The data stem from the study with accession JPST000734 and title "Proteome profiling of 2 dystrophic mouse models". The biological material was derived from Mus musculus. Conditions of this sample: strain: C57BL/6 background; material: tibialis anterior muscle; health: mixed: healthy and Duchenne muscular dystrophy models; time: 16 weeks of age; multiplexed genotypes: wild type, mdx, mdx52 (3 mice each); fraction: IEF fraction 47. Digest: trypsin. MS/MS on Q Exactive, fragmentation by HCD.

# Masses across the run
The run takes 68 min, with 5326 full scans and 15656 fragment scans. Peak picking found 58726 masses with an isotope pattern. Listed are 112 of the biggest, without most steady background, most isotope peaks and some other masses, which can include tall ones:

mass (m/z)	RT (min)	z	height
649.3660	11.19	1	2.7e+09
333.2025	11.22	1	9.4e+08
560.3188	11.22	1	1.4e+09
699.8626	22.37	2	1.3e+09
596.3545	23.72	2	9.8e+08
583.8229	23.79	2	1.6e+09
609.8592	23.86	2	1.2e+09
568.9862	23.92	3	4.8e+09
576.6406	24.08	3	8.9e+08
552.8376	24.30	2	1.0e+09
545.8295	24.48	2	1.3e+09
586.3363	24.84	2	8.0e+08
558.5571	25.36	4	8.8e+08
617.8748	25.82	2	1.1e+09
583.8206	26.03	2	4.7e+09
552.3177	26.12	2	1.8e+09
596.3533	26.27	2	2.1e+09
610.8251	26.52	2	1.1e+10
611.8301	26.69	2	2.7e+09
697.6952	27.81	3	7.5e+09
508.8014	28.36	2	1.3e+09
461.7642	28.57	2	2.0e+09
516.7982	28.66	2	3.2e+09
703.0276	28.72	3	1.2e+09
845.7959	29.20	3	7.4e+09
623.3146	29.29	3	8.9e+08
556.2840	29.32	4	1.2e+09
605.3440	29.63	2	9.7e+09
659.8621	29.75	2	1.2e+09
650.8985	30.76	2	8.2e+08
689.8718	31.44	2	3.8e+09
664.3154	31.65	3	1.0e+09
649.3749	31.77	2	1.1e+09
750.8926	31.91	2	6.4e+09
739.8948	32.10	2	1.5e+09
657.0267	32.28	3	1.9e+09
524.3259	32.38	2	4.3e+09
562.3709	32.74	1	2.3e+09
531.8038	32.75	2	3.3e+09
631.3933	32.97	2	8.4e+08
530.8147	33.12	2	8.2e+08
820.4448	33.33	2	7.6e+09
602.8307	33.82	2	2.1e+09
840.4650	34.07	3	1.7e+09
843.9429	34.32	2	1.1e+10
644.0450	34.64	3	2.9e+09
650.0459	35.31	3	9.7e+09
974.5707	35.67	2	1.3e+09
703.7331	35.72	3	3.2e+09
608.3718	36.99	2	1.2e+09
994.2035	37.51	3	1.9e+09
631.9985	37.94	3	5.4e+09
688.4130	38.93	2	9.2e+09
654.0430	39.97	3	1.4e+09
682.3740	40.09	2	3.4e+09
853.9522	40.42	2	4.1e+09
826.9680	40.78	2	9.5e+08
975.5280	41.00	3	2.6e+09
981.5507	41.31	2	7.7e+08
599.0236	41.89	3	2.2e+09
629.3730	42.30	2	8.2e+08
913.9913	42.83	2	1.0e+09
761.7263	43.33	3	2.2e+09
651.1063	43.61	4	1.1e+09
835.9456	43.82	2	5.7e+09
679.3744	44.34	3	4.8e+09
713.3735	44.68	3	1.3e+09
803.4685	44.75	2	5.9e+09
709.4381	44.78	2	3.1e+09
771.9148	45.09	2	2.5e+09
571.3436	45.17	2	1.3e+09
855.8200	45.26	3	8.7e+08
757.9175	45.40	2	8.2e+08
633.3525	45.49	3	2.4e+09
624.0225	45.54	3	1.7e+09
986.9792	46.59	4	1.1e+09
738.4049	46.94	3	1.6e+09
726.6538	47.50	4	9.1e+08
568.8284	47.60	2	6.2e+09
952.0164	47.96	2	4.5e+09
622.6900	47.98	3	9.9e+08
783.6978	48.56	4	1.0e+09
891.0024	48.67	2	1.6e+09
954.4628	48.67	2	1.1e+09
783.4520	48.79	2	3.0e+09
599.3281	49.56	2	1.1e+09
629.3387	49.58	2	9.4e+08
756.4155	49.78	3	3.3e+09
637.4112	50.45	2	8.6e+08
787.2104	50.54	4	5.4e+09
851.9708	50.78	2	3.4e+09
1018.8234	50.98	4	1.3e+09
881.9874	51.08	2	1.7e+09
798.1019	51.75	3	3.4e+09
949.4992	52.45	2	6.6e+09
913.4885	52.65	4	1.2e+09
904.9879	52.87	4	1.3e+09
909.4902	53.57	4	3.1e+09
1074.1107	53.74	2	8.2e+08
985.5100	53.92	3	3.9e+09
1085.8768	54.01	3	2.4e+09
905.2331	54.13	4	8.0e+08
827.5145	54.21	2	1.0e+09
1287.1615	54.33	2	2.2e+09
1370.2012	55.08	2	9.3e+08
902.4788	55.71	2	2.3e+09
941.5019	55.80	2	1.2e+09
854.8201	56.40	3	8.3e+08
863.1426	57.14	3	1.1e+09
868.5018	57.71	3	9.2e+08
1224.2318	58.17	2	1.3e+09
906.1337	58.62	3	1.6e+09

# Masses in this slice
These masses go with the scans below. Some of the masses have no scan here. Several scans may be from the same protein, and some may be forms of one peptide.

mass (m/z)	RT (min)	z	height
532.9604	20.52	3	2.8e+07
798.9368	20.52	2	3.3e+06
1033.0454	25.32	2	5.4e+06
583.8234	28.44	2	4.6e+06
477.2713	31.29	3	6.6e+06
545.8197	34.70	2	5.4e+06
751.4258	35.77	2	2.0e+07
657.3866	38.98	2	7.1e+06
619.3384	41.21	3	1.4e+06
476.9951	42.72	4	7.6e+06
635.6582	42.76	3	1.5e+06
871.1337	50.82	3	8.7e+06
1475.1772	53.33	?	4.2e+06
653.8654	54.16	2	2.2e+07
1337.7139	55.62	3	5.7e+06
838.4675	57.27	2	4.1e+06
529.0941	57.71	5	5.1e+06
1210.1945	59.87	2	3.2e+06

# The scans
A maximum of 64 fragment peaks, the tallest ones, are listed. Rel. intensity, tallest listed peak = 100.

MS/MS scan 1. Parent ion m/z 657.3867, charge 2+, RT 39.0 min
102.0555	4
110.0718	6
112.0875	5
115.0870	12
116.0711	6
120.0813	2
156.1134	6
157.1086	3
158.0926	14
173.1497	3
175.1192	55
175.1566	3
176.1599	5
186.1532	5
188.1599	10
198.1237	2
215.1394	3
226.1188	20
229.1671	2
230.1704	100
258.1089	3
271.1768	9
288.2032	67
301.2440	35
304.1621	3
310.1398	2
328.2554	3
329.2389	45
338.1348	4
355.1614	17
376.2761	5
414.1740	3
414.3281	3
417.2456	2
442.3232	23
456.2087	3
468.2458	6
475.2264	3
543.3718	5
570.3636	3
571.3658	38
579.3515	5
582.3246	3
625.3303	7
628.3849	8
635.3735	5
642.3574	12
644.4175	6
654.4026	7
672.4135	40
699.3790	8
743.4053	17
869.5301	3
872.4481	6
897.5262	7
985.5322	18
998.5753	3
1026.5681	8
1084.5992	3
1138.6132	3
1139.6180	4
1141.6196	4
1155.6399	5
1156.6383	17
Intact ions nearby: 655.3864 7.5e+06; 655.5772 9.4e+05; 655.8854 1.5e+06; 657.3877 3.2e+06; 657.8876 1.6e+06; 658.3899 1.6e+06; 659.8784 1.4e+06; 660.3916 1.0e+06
Matched peaks: 175.1192 is y(1) +R, 288.2032 is y(2) +I, 417.2456 is y(3) +E, 642.3574 is y(5) +PQ, 743.4053 is y(6) +T, 872.4481 is y(7) +E, 985.5322 is y(8) +L, 329.2389 is b(1) +(+229.16)-V, 442.3232 is b(2) +L, 571.3658 is b(3) +E, 672.4135 is b(4) +T, 897.5262 is b(6) +PQ, 1026.5681 is b(7) +E, 157.1086 is y(1)-H2O, 158.0926 is y(1)-NH3, 271.1768 is y(2)-NH3, 625.3303 is y(5)-NH3, 654.4026 is b(4)-H2O, 301.2440 is a(1), 414.3281 is a(2), 543.3718 is a(3), 644.4175 is a(4), 869.5301 is a(6), 998.5753 is a(7), 198.1237 is int(PQ-CO), 226.1188 is int(PQ), 258.1089 is int(QE), 355.1614 is int(PQE), 456.2087 is int(ETPQ), 468.2458 is int(PQEI), 102.0555 is immonium E, 112.0875 is immonium R-NH3, 230.1704 is intact tag
Proposed peptides:
  (+229.16)-VLETPQEIR | firm
Protein: RNA cytidine acetyltransferase (Nat10, Q8K224)

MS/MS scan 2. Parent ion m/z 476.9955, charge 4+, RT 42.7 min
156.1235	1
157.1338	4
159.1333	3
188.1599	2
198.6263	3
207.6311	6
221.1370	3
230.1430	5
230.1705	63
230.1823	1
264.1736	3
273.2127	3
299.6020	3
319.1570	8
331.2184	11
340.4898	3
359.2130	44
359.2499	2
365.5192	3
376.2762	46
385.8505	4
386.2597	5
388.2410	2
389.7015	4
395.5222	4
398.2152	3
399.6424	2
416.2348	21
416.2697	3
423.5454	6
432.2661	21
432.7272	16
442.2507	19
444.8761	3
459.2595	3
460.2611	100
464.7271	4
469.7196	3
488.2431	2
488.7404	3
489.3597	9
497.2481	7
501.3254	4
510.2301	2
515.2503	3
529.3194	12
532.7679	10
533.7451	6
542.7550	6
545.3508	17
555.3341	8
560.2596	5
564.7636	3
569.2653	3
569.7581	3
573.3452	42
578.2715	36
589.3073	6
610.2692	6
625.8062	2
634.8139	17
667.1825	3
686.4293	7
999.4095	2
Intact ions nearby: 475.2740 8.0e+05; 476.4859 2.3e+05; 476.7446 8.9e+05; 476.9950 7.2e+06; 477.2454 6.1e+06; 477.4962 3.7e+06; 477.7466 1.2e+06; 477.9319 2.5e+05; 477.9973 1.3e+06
Matched peaks: 376.2762 is y(1) +K(+229.16), 489.3597 is y(2) +I, 610.2692 is y(8) 2+, 359.2130 is b(1) +(+229.16)-E, 460.2611 is b(2) +T, 573.3452 is b(3) +I, 686.4293 is b(4) +L, 359.2499 is y(1)-NH3, 578.2715 is y(8)-CH4SO 2+, 442.2507 is b(2)-H2O, 555.3341 is b(3)-H2O, 331.2184 is a(1), 432.2661 is a(2), 545.3508 is a(3), 230.1705 is intact tag
Proposed peptides:
  (+229.16)-ETILAEC(+57.02)QGM(+15.99)IK(+229.16) + a calcium ion in place of two protons (+37.947 Da) (site open) | good
Protein: Cullin-5 (Cul5, Q9D5V5)

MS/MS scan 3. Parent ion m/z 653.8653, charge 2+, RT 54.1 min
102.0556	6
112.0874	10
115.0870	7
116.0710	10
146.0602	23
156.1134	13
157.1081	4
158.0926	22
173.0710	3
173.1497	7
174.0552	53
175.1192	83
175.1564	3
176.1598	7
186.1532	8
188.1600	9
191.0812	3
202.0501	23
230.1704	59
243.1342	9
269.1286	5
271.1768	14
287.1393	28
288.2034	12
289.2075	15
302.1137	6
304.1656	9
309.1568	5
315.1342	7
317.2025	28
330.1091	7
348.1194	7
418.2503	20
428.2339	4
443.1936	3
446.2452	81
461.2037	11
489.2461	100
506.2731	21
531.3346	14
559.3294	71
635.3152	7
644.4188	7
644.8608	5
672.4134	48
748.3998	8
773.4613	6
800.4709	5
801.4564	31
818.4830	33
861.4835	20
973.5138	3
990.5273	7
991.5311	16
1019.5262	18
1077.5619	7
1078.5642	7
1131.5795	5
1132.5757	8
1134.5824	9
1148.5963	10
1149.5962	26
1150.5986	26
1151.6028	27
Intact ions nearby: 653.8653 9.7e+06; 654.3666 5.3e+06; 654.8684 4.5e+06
Matched peaks: 175.1192 is y(1) +R, 288.2034 is y(2) +I, 748.3998 is y(6), 861.4835 is y(7) +I, 990.5273 is y(8) +E, 317.2025 is b(1) +(+229.16)-S, 446.2452 is b(2) +E, 559.3294 is b(3) +I, 1019.5262 is b(7), 157.1081 is y(1)-H2O, 158.0926 is y(1)-NH3, 271.1768 is y(2)-NH3, 428.2339 is b(2)-H2O, 289.2075 is a(1), 418.2503 is a(2), 531.3346 is a(3), 991.5311 is a(7), 644.8608 is p-H2O 2+, 461.2037 is int(DLMT), 102.0556 is immonium E, 112.0874 is immonium R-NH3, 230.1704 is intact tag
Proposed peptides:
  (+229.16)-SEIDLMTIR | speculative
  (+229.16)-SEILDMTIR | speculative
Two adjacent residues could be the other way round.
Protein: Annexin A10 (Anxa10, Q9QZ10), if the peptide is right

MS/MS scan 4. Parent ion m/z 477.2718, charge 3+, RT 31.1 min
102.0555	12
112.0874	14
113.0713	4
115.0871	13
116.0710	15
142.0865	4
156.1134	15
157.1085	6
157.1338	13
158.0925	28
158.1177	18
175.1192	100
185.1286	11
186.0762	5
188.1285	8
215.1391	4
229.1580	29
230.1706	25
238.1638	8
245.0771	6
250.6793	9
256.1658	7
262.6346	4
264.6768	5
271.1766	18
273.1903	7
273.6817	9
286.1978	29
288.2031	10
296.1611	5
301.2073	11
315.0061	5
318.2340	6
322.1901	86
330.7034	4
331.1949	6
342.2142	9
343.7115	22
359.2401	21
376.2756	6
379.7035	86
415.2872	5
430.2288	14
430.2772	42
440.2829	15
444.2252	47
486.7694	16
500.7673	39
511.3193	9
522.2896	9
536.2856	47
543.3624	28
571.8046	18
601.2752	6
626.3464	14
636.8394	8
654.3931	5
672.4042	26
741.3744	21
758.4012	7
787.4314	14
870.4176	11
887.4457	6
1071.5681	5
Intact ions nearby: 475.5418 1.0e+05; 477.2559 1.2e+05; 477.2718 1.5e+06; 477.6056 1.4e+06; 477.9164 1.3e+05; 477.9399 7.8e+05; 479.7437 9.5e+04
Matched peaks: 175.1192 is y(1) +R, 288.2031 is y(2) +L, 359.2401 is y(3) +A, 430.2772 is y(4) +A, 543.3624 is y(5) +L, 672.4042 is y(6) +E, 787.4314 is y(7) +D, 301.2073 is b(1) +(+229.16)-A, 229.1580 is b(2) 2+ +R, 264.6768 is b(3) 2+ +A, 322.1901 is b(4) 2+ +D, 758.4012 is b(5) +D, 379.7035 is b(5) 2+, 887.4457 is b(6) +E, 444.2252 is b(6) 2+, 500.7673 is b(7) 2+ +L, 1071.5681 is b(8) +A, 536.2856 is b(8) 2+, 571.8046 is b(9) 2+ +A, 157.1085 is y(1)-H2O, 158.0925 is y(1)-NH3, 271.1766 is y(2)-NH3, 342.2142 is y(3)-NH3, 654.3931 is y(6)-H2O, 440.2829 is b(2)-NH3, 511.3193 is b(3)-NH3, 256.1658 is b(3)-NH3 2+, 626.3464 is b(4)-NH3, 741.3744 is b(5)-NH3, 870.4176 is b(6)-NH3, 157.1338 is int(LA-CO), 185.1286 is int(LA), 245.0771 is int(DE), 102.0555 is immonium E, 112.0874 is immonium R-NH3, 230.1706 is intact tag
Proposed peptides:
  (+229.16)-ARADDELAALR | firm
Protein: Nestin (Nes, Q6P5H2)

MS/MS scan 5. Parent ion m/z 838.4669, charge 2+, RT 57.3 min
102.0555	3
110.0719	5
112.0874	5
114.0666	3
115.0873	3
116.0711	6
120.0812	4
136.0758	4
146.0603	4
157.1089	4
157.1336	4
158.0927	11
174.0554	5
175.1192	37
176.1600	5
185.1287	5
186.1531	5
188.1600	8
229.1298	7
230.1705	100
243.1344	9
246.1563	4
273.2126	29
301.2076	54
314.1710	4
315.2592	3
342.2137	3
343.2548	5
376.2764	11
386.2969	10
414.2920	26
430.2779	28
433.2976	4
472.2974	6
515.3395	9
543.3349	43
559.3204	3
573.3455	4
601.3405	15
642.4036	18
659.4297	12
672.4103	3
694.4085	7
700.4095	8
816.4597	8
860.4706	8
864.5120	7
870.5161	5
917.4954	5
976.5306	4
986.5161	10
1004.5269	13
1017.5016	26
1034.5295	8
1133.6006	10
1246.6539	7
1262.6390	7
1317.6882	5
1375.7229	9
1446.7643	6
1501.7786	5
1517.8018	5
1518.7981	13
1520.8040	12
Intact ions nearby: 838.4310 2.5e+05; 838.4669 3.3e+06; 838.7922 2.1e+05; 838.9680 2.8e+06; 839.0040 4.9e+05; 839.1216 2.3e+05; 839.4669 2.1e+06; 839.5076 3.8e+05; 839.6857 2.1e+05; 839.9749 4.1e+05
Matched peaks: 175.1192 is y(1) +R, 246.1563 is y(2) +A, 430.2779 is y(4) +AL, 559.3204 is y(5) +E, 672.4103 is y(6) +L, 816.4597 is y(8) +GS, 1034.5295 is y(9) +W(+31.99), 1133.6006 is y(10) +V, 1262.6390 is y(11) +E, 1375.7229 is y(12) +L, 301.2076 is b(1) +(+229.16)-A, 414.2920 is b(2) +L, 543.3349 is b(3) +E, 642.4036 is b(4) +V, 860.4706 is b(5) +W(+31.99), 917.4954 is b(6) +G, 1004.5269 is b(7) +S, 1246.6539 is b(9) +LE, 1317.6882 is b(10) +A, 157.1089 is y(1)-H2O, 158.0927 is y(1)-NH3, 229.1298 is y(2)-NH3, 342.2137 is y(3)-NH3, 1017.5016 is y(9)-NH3, 986.5161 is b(7)-H2O, 273.2126 is a(1), 386.2969 is a(2), 515.3395 is a(3), 976.5306 is a(7), 157.1336 is int(AL-CO), 185.1287 is int(AL), 243.1344 is int(LE), 314.1710 is int(LEA), 102.0555 is immonium E, 112.0874 is immonium R-NH3, 230.1705 is intact tag
Proposed peptides:
  (+229.16)-ALEVW(+31.99)GSLEALAR | good
Protein: Proton-coupled zinc antiporter SLC30A9, mitochondrial (Slc30a9, Q5IRJ6)

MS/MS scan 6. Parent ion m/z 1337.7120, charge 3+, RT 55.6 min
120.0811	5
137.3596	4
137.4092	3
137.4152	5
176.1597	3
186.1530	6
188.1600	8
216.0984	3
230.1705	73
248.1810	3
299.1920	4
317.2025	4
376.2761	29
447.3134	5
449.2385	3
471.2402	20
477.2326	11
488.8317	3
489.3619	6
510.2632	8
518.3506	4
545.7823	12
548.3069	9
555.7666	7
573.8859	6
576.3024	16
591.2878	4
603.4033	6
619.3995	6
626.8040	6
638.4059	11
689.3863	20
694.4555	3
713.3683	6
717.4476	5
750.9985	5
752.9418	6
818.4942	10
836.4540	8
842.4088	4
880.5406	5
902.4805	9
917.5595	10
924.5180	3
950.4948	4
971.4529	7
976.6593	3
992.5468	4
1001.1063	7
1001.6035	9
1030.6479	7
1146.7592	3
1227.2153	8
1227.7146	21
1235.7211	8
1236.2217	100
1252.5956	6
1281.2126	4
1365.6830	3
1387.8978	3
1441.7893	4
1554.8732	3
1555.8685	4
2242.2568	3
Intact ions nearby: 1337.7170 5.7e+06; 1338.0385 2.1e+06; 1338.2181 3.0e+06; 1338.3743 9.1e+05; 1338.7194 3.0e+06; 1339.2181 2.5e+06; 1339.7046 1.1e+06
Matched peaks: 376.2761 is y(1) +K(+229.16), 447.3134 is y(2) +A, 518.3506 is y(3) +A, 619.3995 is y(4) +T, 976.6593 is y(5) +K(+229.16), 488.8317 is y(5) 2+, 1146.7592 is y(7) +GL, 573.8859 is y(7) 2+, 638.4059 is y(8) 2+ +E, 752.9418 is y(10) 2+ +ND, 317.2025 is b(1) +(+229.16)-S, 477.2326 is b(2) +C(+57.02), 576.3024 is b(3) +V, 689.3863 is b(4) +L, 836.4540 is b(5) +F, 950.4948 is b(6) +N, 1252.5956 is b(9) +C(+57.02)AA, 1365.6830 is b(10) +L, 1441.7893 is y(24)-H2O 2+, 449.2385 is a(2), 548.3069 is a(3), 120.0811 is immonium F, 230.1705 is intact tag
Proposed peptides:
  (+229.16)-SC(+57.02)VLFNC(+57.02)AALASQIAAEQNLDNDEGLK(+229.16)TAAK(+229.16) selected as M+1 | good
Protein: Programmed cell death 6-interacting protein (Pdcd6ip, Q9WU78)

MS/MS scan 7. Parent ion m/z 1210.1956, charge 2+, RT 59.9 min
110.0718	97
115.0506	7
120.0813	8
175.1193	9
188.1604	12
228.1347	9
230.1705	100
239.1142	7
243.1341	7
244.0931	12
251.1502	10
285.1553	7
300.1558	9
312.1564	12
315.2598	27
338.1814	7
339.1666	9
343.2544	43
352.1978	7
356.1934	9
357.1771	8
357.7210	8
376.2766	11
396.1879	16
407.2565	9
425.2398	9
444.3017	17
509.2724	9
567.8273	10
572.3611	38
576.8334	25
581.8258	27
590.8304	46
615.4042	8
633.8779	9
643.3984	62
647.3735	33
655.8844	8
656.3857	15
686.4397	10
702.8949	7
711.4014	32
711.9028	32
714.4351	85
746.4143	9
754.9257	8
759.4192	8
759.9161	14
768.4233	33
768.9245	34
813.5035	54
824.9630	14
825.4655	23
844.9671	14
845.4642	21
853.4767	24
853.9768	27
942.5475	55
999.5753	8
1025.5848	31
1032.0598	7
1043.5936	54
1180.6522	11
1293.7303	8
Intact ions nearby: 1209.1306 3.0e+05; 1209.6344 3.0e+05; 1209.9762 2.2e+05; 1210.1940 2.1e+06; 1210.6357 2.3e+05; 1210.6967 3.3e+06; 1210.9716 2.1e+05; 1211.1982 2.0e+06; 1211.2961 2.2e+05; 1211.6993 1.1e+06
Matched peaks: 343.2544 is b(1) +(+229.16)-L, 444.3017 is b(2) +T, 572.3611 is b(3) +Q, 643.3984 is b(4) +A, 714.4351 is b(5) +A, 813.5035 is b(6) +V, 942.5475 is b(7) +E, 1043.5936 is b(8) +T, 1180.6522 is b(9) +H, 1293.7303 is b(10) +L, 647.3735 is b(10) 2+, 711.4014 is b(11) 2+ +Q, 768.4233 is b(12) 2+ +N, 824.9630 is b(13) 2+ +L, 853.4767 is b(14) 2+ +G, 1025.5848 is b(8)-H2O, 702.8949 is b(11)-NH3 2+, 759.4192 is b(12)-H2O 2+, 759.9161 is b(12)-NH3 2+, 844.9671 is b(14)-NH3 2+, 315.2598 is a(1), 615.4042 is a(4), 686.4397 is a(5), 115.0506 is int(GG), 228.1347 is int(NL), 239.1142 is int(TH), 243.1341 is int(EL), 244.0931 is int(GGE), 251.1502 is int(HL), 285.1553 is int(NLG), 300.1558 is int(AVE), 352.1978 is int(THL), 356.1934 is int(LQN), 357.1771 is int(LGGE), 110.0718 is immonium H, 230.1705 is intact tag, 711.9028 is b(11) 2+ 13C, 768.9245 is b(12) 2+ 13C, 825.4655 is b(13) 2+ 13C, 845.4642 is b(14)-NH3 2+ 13C, 853.9768 is b(14) 2+ 13C
Proposed peptides:
  (+229.16)-LTQAAVETHLQNLGLGGELLL | firm
Protein: Atypical kinase COQ8A, mitochondrial (Coq8a, Q60936)

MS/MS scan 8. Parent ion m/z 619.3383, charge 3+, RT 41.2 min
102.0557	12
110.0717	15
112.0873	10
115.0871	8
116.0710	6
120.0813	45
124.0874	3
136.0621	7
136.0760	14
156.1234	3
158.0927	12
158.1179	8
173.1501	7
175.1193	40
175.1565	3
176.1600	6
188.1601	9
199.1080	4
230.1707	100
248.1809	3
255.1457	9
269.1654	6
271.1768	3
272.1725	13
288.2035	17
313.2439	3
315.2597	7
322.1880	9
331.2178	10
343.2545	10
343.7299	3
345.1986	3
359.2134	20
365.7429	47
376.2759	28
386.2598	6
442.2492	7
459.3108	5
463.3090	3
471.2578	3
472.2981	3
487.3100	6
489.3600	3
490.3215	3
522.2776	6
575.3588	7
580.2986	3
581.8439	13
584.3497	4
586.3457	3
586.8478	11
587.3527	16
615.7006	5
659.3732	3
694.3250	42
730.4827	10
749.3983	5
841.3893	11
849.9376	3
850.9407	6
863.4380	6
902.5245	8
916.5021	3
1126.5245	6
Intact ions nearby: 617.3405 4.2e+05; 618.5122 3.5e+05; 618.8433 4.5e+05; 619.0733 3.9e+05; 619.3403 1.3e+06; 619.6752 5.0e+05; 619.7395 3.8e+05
Matched peaks: 175.1193 is y(1) +R, 272.1725 is y(2) +P, 730.4827 is y(4) +TK(+229.16), 365.7429 is y(4) 2+, 902.5245 is y(6) +GN(+0.98), 581.8439 is y(8) 2+ +FL, 749.3983 is y(11) 2+ +YGD, 359.2134 is b(1) +(+229.16)-E, 522.2776 is b(2) +Y, 694.3250 is b(4) +GD, 841.3893 is b(5) +F, 1126.5245 is b(8) +LGN(+0.98), 158.0927 is y(1)-NH3, 255.1457 is y(2)-NH3, 331.2178 is a(1), 459.3108 is int(TK(+229.16)), 102.0557 is immonium E, 112.0873 is immonium R-NH3, 120.0813 is immonium F, 136.0760 is immonium Y, 230.1707 is intact tag
Proposed peptides:
  (+229.16)-EYGDFLGN(+0.98)TK(+229.16)PR | firm
Protein: Proton-coupled zinc antiporter SLC30A9, mitochondrial (Slc30a9, Q5IRJ6)

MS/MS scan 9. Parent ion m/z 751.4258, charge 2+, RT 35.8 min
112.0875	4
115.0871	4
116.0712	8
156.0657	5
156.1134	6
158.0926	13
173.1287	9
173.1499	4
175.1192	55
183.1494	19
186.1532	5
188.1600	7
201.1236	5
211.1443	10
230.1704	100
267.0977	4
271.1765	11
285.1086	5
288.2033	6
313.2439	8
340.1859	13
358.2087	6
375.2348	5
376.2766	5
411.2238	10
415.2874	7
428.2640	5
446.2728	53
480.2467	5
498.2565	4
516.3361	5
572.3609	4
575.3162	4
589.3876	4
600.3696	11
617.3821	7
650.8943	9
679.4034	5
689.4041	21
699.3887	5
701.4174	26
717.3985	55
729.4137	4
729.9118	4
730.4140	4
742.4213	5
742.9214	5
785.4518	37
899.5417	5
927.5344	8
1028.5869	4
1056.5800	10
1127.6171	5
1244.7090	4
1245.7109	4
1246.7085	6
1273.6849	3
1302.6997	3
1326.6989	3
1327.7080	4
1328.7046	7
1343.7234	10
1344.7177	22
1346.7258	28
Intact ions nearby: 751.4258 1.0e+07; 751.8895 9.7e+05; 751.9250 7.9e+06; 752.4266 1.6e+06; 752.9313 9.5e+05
Matched peaks: 175.1192 is y(1) +R, 288.2033 is y(2) +I, 375.2348 is y(3) +S, 446.2728 is y(4) +A, 575.3162 is y(5) +E, 785.4518 is y(7) +PI, 717.3985 is b(4), 927.5344 is b(6) +PI, 1056.5800 is b(7) +E, 1127.6171 is b(8) +A, 158.0926 is y(1)-NH3, 271.1765 is y(2)-NH3, 358.2087 is y(3)-NH3, 428.2640 is y(4)-H2O, 699.3887 is b(4)-H2O, 689.4041 is a(4), 899.5417 is a(6), 1028.5869 is a(7), 742.4213 is p-H2O 2+, 340.1859 is int(PIE), 411.2238 is int(PIEA), 498.2565 is int(PIEAS), 112.0875 is immonium R-NH3, 230.1704 is intact tag, 742.9214 is p-H2O 2+ 13C
Proposed peptides:
  (+229.16)-TTGK(+100.02)PIEASIR | good
Protein: Annexin A6 (Anxa6, P14824)

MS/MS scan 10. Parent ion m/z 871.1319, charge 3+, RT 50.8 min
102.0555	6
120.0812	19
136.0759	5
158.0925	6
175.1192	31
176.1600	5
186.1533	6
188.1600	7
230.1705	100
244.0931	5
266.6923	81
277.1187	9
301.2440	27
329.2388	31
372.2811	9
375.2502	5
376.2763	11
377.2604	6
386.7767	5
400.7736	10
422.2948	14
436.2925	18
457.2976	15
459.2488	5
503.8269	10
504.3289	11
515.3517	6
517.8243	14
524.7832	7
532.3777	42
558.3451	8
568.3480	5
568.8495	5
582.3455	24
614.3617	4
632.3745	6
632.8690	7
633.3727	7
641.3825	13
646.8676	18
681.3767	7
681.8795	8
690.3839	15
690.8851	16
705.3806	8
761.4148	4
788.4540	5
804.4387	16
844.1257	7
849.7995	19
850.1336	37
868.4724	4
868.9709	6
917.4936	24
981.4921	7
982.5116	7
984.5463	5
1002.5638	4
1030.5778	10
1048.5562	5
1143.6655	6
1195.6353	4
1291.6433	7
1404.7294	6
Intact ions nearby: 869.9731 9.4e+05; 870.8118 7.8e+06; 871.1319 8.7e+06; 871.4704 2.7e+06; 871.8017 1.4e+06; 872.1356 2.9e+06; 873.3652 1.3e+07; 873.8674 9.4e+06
Matched peaks: 175.1192 is y(1) +R, 532.3777 is y(2) +K(+229.16), 266.6923 is y(2) 2+, 1048.5562 is y(7), 524.7832 is y(7) 2+, 1291.6433 is y(9) +NE, 1404.7294 is y(10) +L, 329.2388 is b(1) +(+229.16)-V, 457.2976 is b(2) +Q, 558.3451 is b(3) +T, 705.3806 is b(4) +M(+15.99), 981.4921 is b(6) +FE, 158.0925 is y(1)-NH3, 515.3517 is y(2)-NH3, 917.4936 is y(6)-NH3, 459.2488 is y(6)-NH3 2+, 641.3825 is b(4)-CH4SO, 788.4540 is b(5)-CH4SO, 1030.5778 is b(7)-CH4SO, 1143.6655 is b(8)-CH4SO, 301.2440 is a(1), 849.7995 is p-CH4SO 3+, 102.0555 is immonium E, 120.0812 is immonium F, 230.1705 is intact tag, 850.1336 is p-CH4SO 3+ 13C
Proposed peptides:
  (+229.16)-VQTM(+15.99)FEILLNENSEADK(+229.16)R | firm
Protein: Protein unc-45 homolog B (Unc45b, Q8CGY6)

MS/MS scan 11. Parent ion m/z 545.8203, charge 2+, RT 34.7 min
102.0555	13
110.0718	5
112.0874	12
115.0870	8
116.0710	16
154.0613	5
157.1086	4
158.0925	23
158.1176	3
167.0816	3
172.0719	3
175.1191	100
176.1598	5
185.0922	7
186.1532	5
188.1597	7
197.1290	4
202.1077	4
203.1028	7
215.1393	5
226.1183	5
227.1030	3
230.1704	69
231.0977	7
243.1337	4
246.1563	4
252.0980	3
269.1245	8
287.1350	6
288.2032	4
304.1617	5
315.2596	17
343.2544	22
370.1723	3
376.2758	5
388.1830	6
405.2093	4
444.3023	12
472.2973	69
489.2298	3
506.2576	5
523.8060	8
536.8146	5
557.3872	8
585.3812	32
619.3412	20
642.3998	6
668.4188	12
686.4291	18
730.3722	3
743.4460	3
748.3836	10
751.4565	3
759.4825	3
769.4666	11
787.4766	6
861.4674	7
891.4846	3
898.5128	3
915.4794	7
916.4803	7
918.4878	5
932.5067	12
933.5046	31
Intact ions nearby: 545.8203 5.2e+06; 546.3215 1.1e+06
Matched peaks: 175.1191 is y(1) +R, 304.1617 is y(2) +E, 405.2093 is y(3) +T, 506.2576 is y(4) +T, 619.3412 is y(5) +L, 748.3836 is y(6) +Q(+0.98), 343.2544 is b(1) +(+229.16)-L, 472.2973 is b(2) +Q(+0.98), 585.3812 is b(3) +L, 686.4291 is b(4) +T, 787.4766 is b(5) +T, 157.1086 is y(1)-H2O, 158.0925 is y(1)-NH3, 287.1350 is y(2)-NH3, 388.1830 is y(3)-NH3, 489.2298 is y(4)-NH3, 730.3722 is y(6)-H2O, 668.4188 is b(4)-H2O, 769.4666 is b(5)-H2O, 898.5128 is b(6)-H2O, 315.2596 is a(1), 444.3023 is a(2), 557.3872 is a(3), 759.4825 is a(5), 536.8146 is p-H2O 2+, 185.0922 is int(TT-H2O), 197.1290 is int(LT-H2O), 203.1028 is int(TT), 215.1393 is int(LT), 231.0977 is int(TE), 243.1337 is int(Q(+0.98)L), 102.0555 is immonium E, 112.0874 is immonium R-NH3, 230.1704 is intact tag
Proposed peptides:
  (+229.16)-LQ(+0.98)LTTER | firm
Protein: Cullin-5 (Cul5, Q9D5V5)

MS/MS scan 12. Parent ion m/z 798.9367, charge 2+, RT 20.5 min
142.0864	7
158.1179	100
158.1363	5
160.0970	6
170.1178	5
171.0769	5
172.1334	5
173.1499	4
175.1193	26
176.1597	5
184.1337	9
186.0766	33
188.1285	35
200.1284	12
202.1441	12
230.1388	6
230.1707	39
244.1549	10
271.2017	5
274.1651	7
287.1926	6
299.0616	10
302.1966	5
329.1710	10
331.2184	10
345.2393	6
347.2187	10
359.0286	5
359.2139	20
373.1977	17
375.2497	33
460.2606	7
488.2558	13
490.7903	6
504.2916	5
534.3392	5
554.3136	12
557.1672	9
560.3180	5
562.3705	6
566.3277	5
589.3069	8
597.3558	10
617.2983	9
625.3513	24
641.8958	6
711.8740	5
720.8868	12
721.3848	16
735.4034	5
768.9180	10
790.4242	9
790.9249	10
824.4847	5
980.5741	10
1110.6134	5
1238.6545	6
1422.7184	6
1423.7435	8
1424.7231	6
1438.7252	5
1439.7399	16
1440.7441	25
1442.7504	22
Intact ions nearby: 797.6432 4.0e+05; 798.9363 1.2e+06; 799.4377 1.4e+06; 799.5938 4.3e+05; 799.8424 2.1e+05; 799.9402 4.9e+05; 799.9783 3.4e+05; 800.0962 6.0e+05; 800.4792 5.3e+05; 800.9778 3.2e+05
Matched peaks: 175.1193 is y(1) +R, 824.4847 is y(4) +K(+229.16)YE, 980.5741 is y(6) +GV, 490.7903 is y(6) 2+, 1238.6545 is y(8) +EE, 359.2139 is b(1) +(+229.16)-E, 488.2558 is b(2) +E, 617.2983 is b(3) +E, 711.8740 is b(8) 2+, 331.2184 is a(1), 460.2606 is a(2), 589.3069 is a(3), 790.4242 is p-NH3 2+, 230.1707 is intact tag, 790.9249 is p-NH3 2+ 13C
Proposed peptides:
  (+229.16)-EEEGVK(+229.16)YER | good
Protein: DEP domain-containing mTOR-interacting protein (Deptor, Q570Y9)

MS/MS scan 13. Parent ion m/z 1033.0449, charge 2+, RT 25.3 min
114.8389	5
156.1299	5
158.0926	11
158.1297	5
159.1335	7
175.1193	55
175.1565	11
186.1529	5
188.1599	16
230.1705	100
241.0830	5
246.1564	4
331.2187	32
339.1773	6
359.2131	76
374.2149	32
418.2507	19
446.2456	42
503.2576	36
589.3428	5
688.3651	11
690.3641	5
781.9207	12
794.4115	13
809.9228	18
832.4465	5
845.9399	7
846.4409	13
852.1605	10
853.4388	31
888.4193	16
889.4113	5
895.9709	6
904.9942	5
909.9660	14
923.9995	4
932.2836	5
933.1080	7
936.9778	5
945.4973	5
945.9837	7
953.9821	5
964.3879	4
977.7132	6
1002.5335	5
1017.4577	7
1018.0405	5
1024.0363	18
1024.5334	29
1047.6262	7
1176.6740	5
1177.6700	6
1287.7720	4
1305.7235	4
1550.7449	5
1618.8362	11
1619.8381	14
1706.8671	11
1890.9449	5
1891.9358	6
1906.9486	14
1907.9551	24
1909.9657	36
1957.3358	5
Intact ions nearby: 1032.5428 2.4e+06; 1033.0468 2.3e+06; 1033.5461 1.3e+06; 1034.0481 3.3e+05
Matched peaks: 175.1193 is y(1) +R, 246.1564 is y(2) +A, 374.2149 is y(3) +Q, 503.2576 is y(4) +E, 888.4193 is y(7) +QQE, 1017.4577 is y(8) +E, 1618.8362 is y(11) +PFK(+229.16), 809.9228 is y(11) 2+, 853.4388 is y(12) 2+ +S, 359.2131 is b(1) +(+229.16)-E, 446.2456 is b(2) +S, 690.3641 is b(4) +PF, 1047.6262 is b(5) +K(+229.16), 1176.6740 is b(6) +E, 845.9399 is b(10) 2+, 909.9660 is b(11) 2+ +Q, 158.0926 is y(1)-NH3, 936.9778 is b(12)-NH3 2+, 331.2187 is a(1), 418.2507 is a(2), 1024.0363 is p-NH3 2+, 230.1705 is intact tag, 846.4409 is b(10) 2+ 13C, 1024.5334 is p-NH3 2+ 13C, 1177.6700 is b(6) 13C, 1619.8381 is y(11) 13C
Proposed peptides:
  (+229.16)-ESPFK(+229.16)EQQEEQAR selected as M+1 | firm
Protein: Laminin subunit beta-1 (Lamb1, P02469)

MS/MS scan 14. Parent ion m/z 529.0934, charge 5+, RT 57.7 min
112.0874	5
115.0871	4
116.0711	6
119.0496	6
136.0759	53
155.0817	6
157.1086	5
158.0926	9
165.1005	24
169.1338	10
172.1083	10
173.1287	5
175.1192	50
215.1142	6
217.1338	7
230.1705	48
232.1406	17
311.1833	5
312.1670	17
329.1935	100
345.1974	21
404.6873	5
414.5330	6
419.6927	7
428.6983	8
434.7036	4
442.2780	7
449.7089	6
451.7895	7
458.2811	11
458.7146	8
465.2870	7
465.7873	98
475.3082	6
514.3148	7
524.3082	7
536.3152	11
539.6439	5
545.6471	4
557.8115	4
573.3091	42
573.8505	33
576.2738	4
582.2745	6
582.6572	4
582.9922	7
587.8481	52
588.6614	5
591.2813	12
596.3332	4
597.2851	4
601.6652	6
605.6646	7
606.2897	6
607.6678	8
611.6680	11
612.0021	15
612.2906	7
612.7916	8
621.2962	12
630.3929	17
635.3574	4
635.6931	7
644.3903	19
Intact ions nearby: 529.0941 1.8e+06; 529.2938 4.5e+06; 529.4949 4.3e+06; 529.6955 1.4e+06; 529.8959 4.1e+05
Matched peaks: 175.1192 is y(1) +R, 232.1406 is y(2) +G, 329.1935 is y(3) +P, 165.1005 is y(3) 2+, 442.2780 is y(4) +I, 621.2962 is y(11) 2+, 345.1974 is b(1) +(+229.16)-D, 458.2811 is b(2) +L, 573.3091 is b(3) +D, 465.7873 is b(4) 2+ +K(+229.16), 514.3148 is b(5) 2+ +P, 587.8481 is b(6) 2+ +F, 644.3903 is b(7) 2+ +L, 157.1086 is y(1)-H2O, 158.0926 is y(1)-NH3, 215.1142 is y(2)-NH3, 311.1833 is y(3)-H2O, 312.1670 is y(3)-NH3, 612.2906 is y(11)-H2O 2+, 155.0817 is int(PG), 112.0874 is immonium R-NH3, 136.0759 is immonium Y, 230.1705 is intact tag, 612.7916 is y(11)-H2O 2+ 13C
Proposed peptides:
  (+229.16)-DLDK(+229.16)PFLLPVESVYSIPGR with a calcium ion in place of two protons (+37.947 Da); the site is not settled | good
Protein: Elongation factor Tu, mitochondrial (Tufm, Q8BFR5)

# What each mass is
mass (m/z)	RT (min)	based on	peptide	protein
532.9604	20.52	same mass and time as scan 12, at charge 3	(+229.16)-EEEGVK(+229.16)YER	Deptor
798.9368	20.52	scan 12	(+229.16)-EEEGVK(+229.16)YER	Deptor
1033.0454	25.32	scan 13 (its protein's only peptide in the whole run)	(+229.16)-ESPFK(+229.16)EQQEEQAR selected as M+1	Lamb1 (rests on one peptide)
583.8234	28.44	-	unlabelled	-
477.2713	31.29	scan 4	(+229.16)-ARADDELAALR	Nes
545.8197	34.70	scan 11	(+229.16)-LQ(+0.98)LTTER	Cul5
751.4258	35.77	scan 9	(+229.16)-TTGK(+100.02)PIEASIR	Anxa6
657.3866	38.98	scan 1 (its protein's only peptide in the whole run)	(+229.16)-VLETPQEIR	Nat10 (rests on one peptide)
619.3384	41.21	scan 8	(+229.16)-EYGDFLGN(+0.98)TK(+229.16)PR	Slc30a9
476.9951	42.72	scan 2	(+229.16)-ETILAEC(+57.02)QGM(+15.99)IK(+229.16) + a calcium ion in place of two protons (+37.947 Da) (site open)	Cul5
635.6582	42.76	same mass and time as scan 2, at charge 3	(+229.16)-ETILAEC(+57.02)QGM(+15.99)IK(+229.16) with a calcium ion in place of two protons (+37.947 Da); the site is not settled	Cul5
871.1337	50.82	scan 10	(+229.16)-VQTM(+15.99)FEILLNENSEADK(+229.16)R	Unc45b
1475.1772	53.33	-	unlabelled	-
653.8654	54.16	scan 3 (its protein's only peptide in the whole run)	(+229.16)-SEIDLMTIR (only a guess)	Anxa10, if the peptide is right (rests on one peptide)
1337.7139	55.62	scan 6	(+229.16)-SC(+57.02)VLFNC(+57.02)AALASQIAAEQNLDNDEGLK(+229.16)TAAK(+229.16) selected as M+1	Pdcd6ip
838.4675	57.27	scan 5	(+229.16)-ALEVW(+31.99)GSLEALAR	Slc30a9
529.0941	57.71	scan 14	(+229.16)-DLDK(+229.16)PFLLPVESVYSIPGR, carrying a calcium ion in place of two protons (+37.947 Da) at an undetermined site	Tufm
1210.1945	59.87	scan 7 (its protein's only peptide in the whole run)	(+229.16)-LTQAAVETHLQNLGLGGELLL	Coq8a (rests on one peptide)

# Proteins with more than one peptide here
- Scans 2 and 11: 2 peptides of Cullin-5 (Cul5, Q9D5V5). These scans cover residues 275-286 and 692-698 of its 780 residues.
- Scans 5 and 8: 2 peptides of Proton-coupled zinc antiporter SLC30A9, mitochondrial (Slc30a9, Q5IRJ6). These scans cover residues 176-188 and 213-224 of its 567 residues.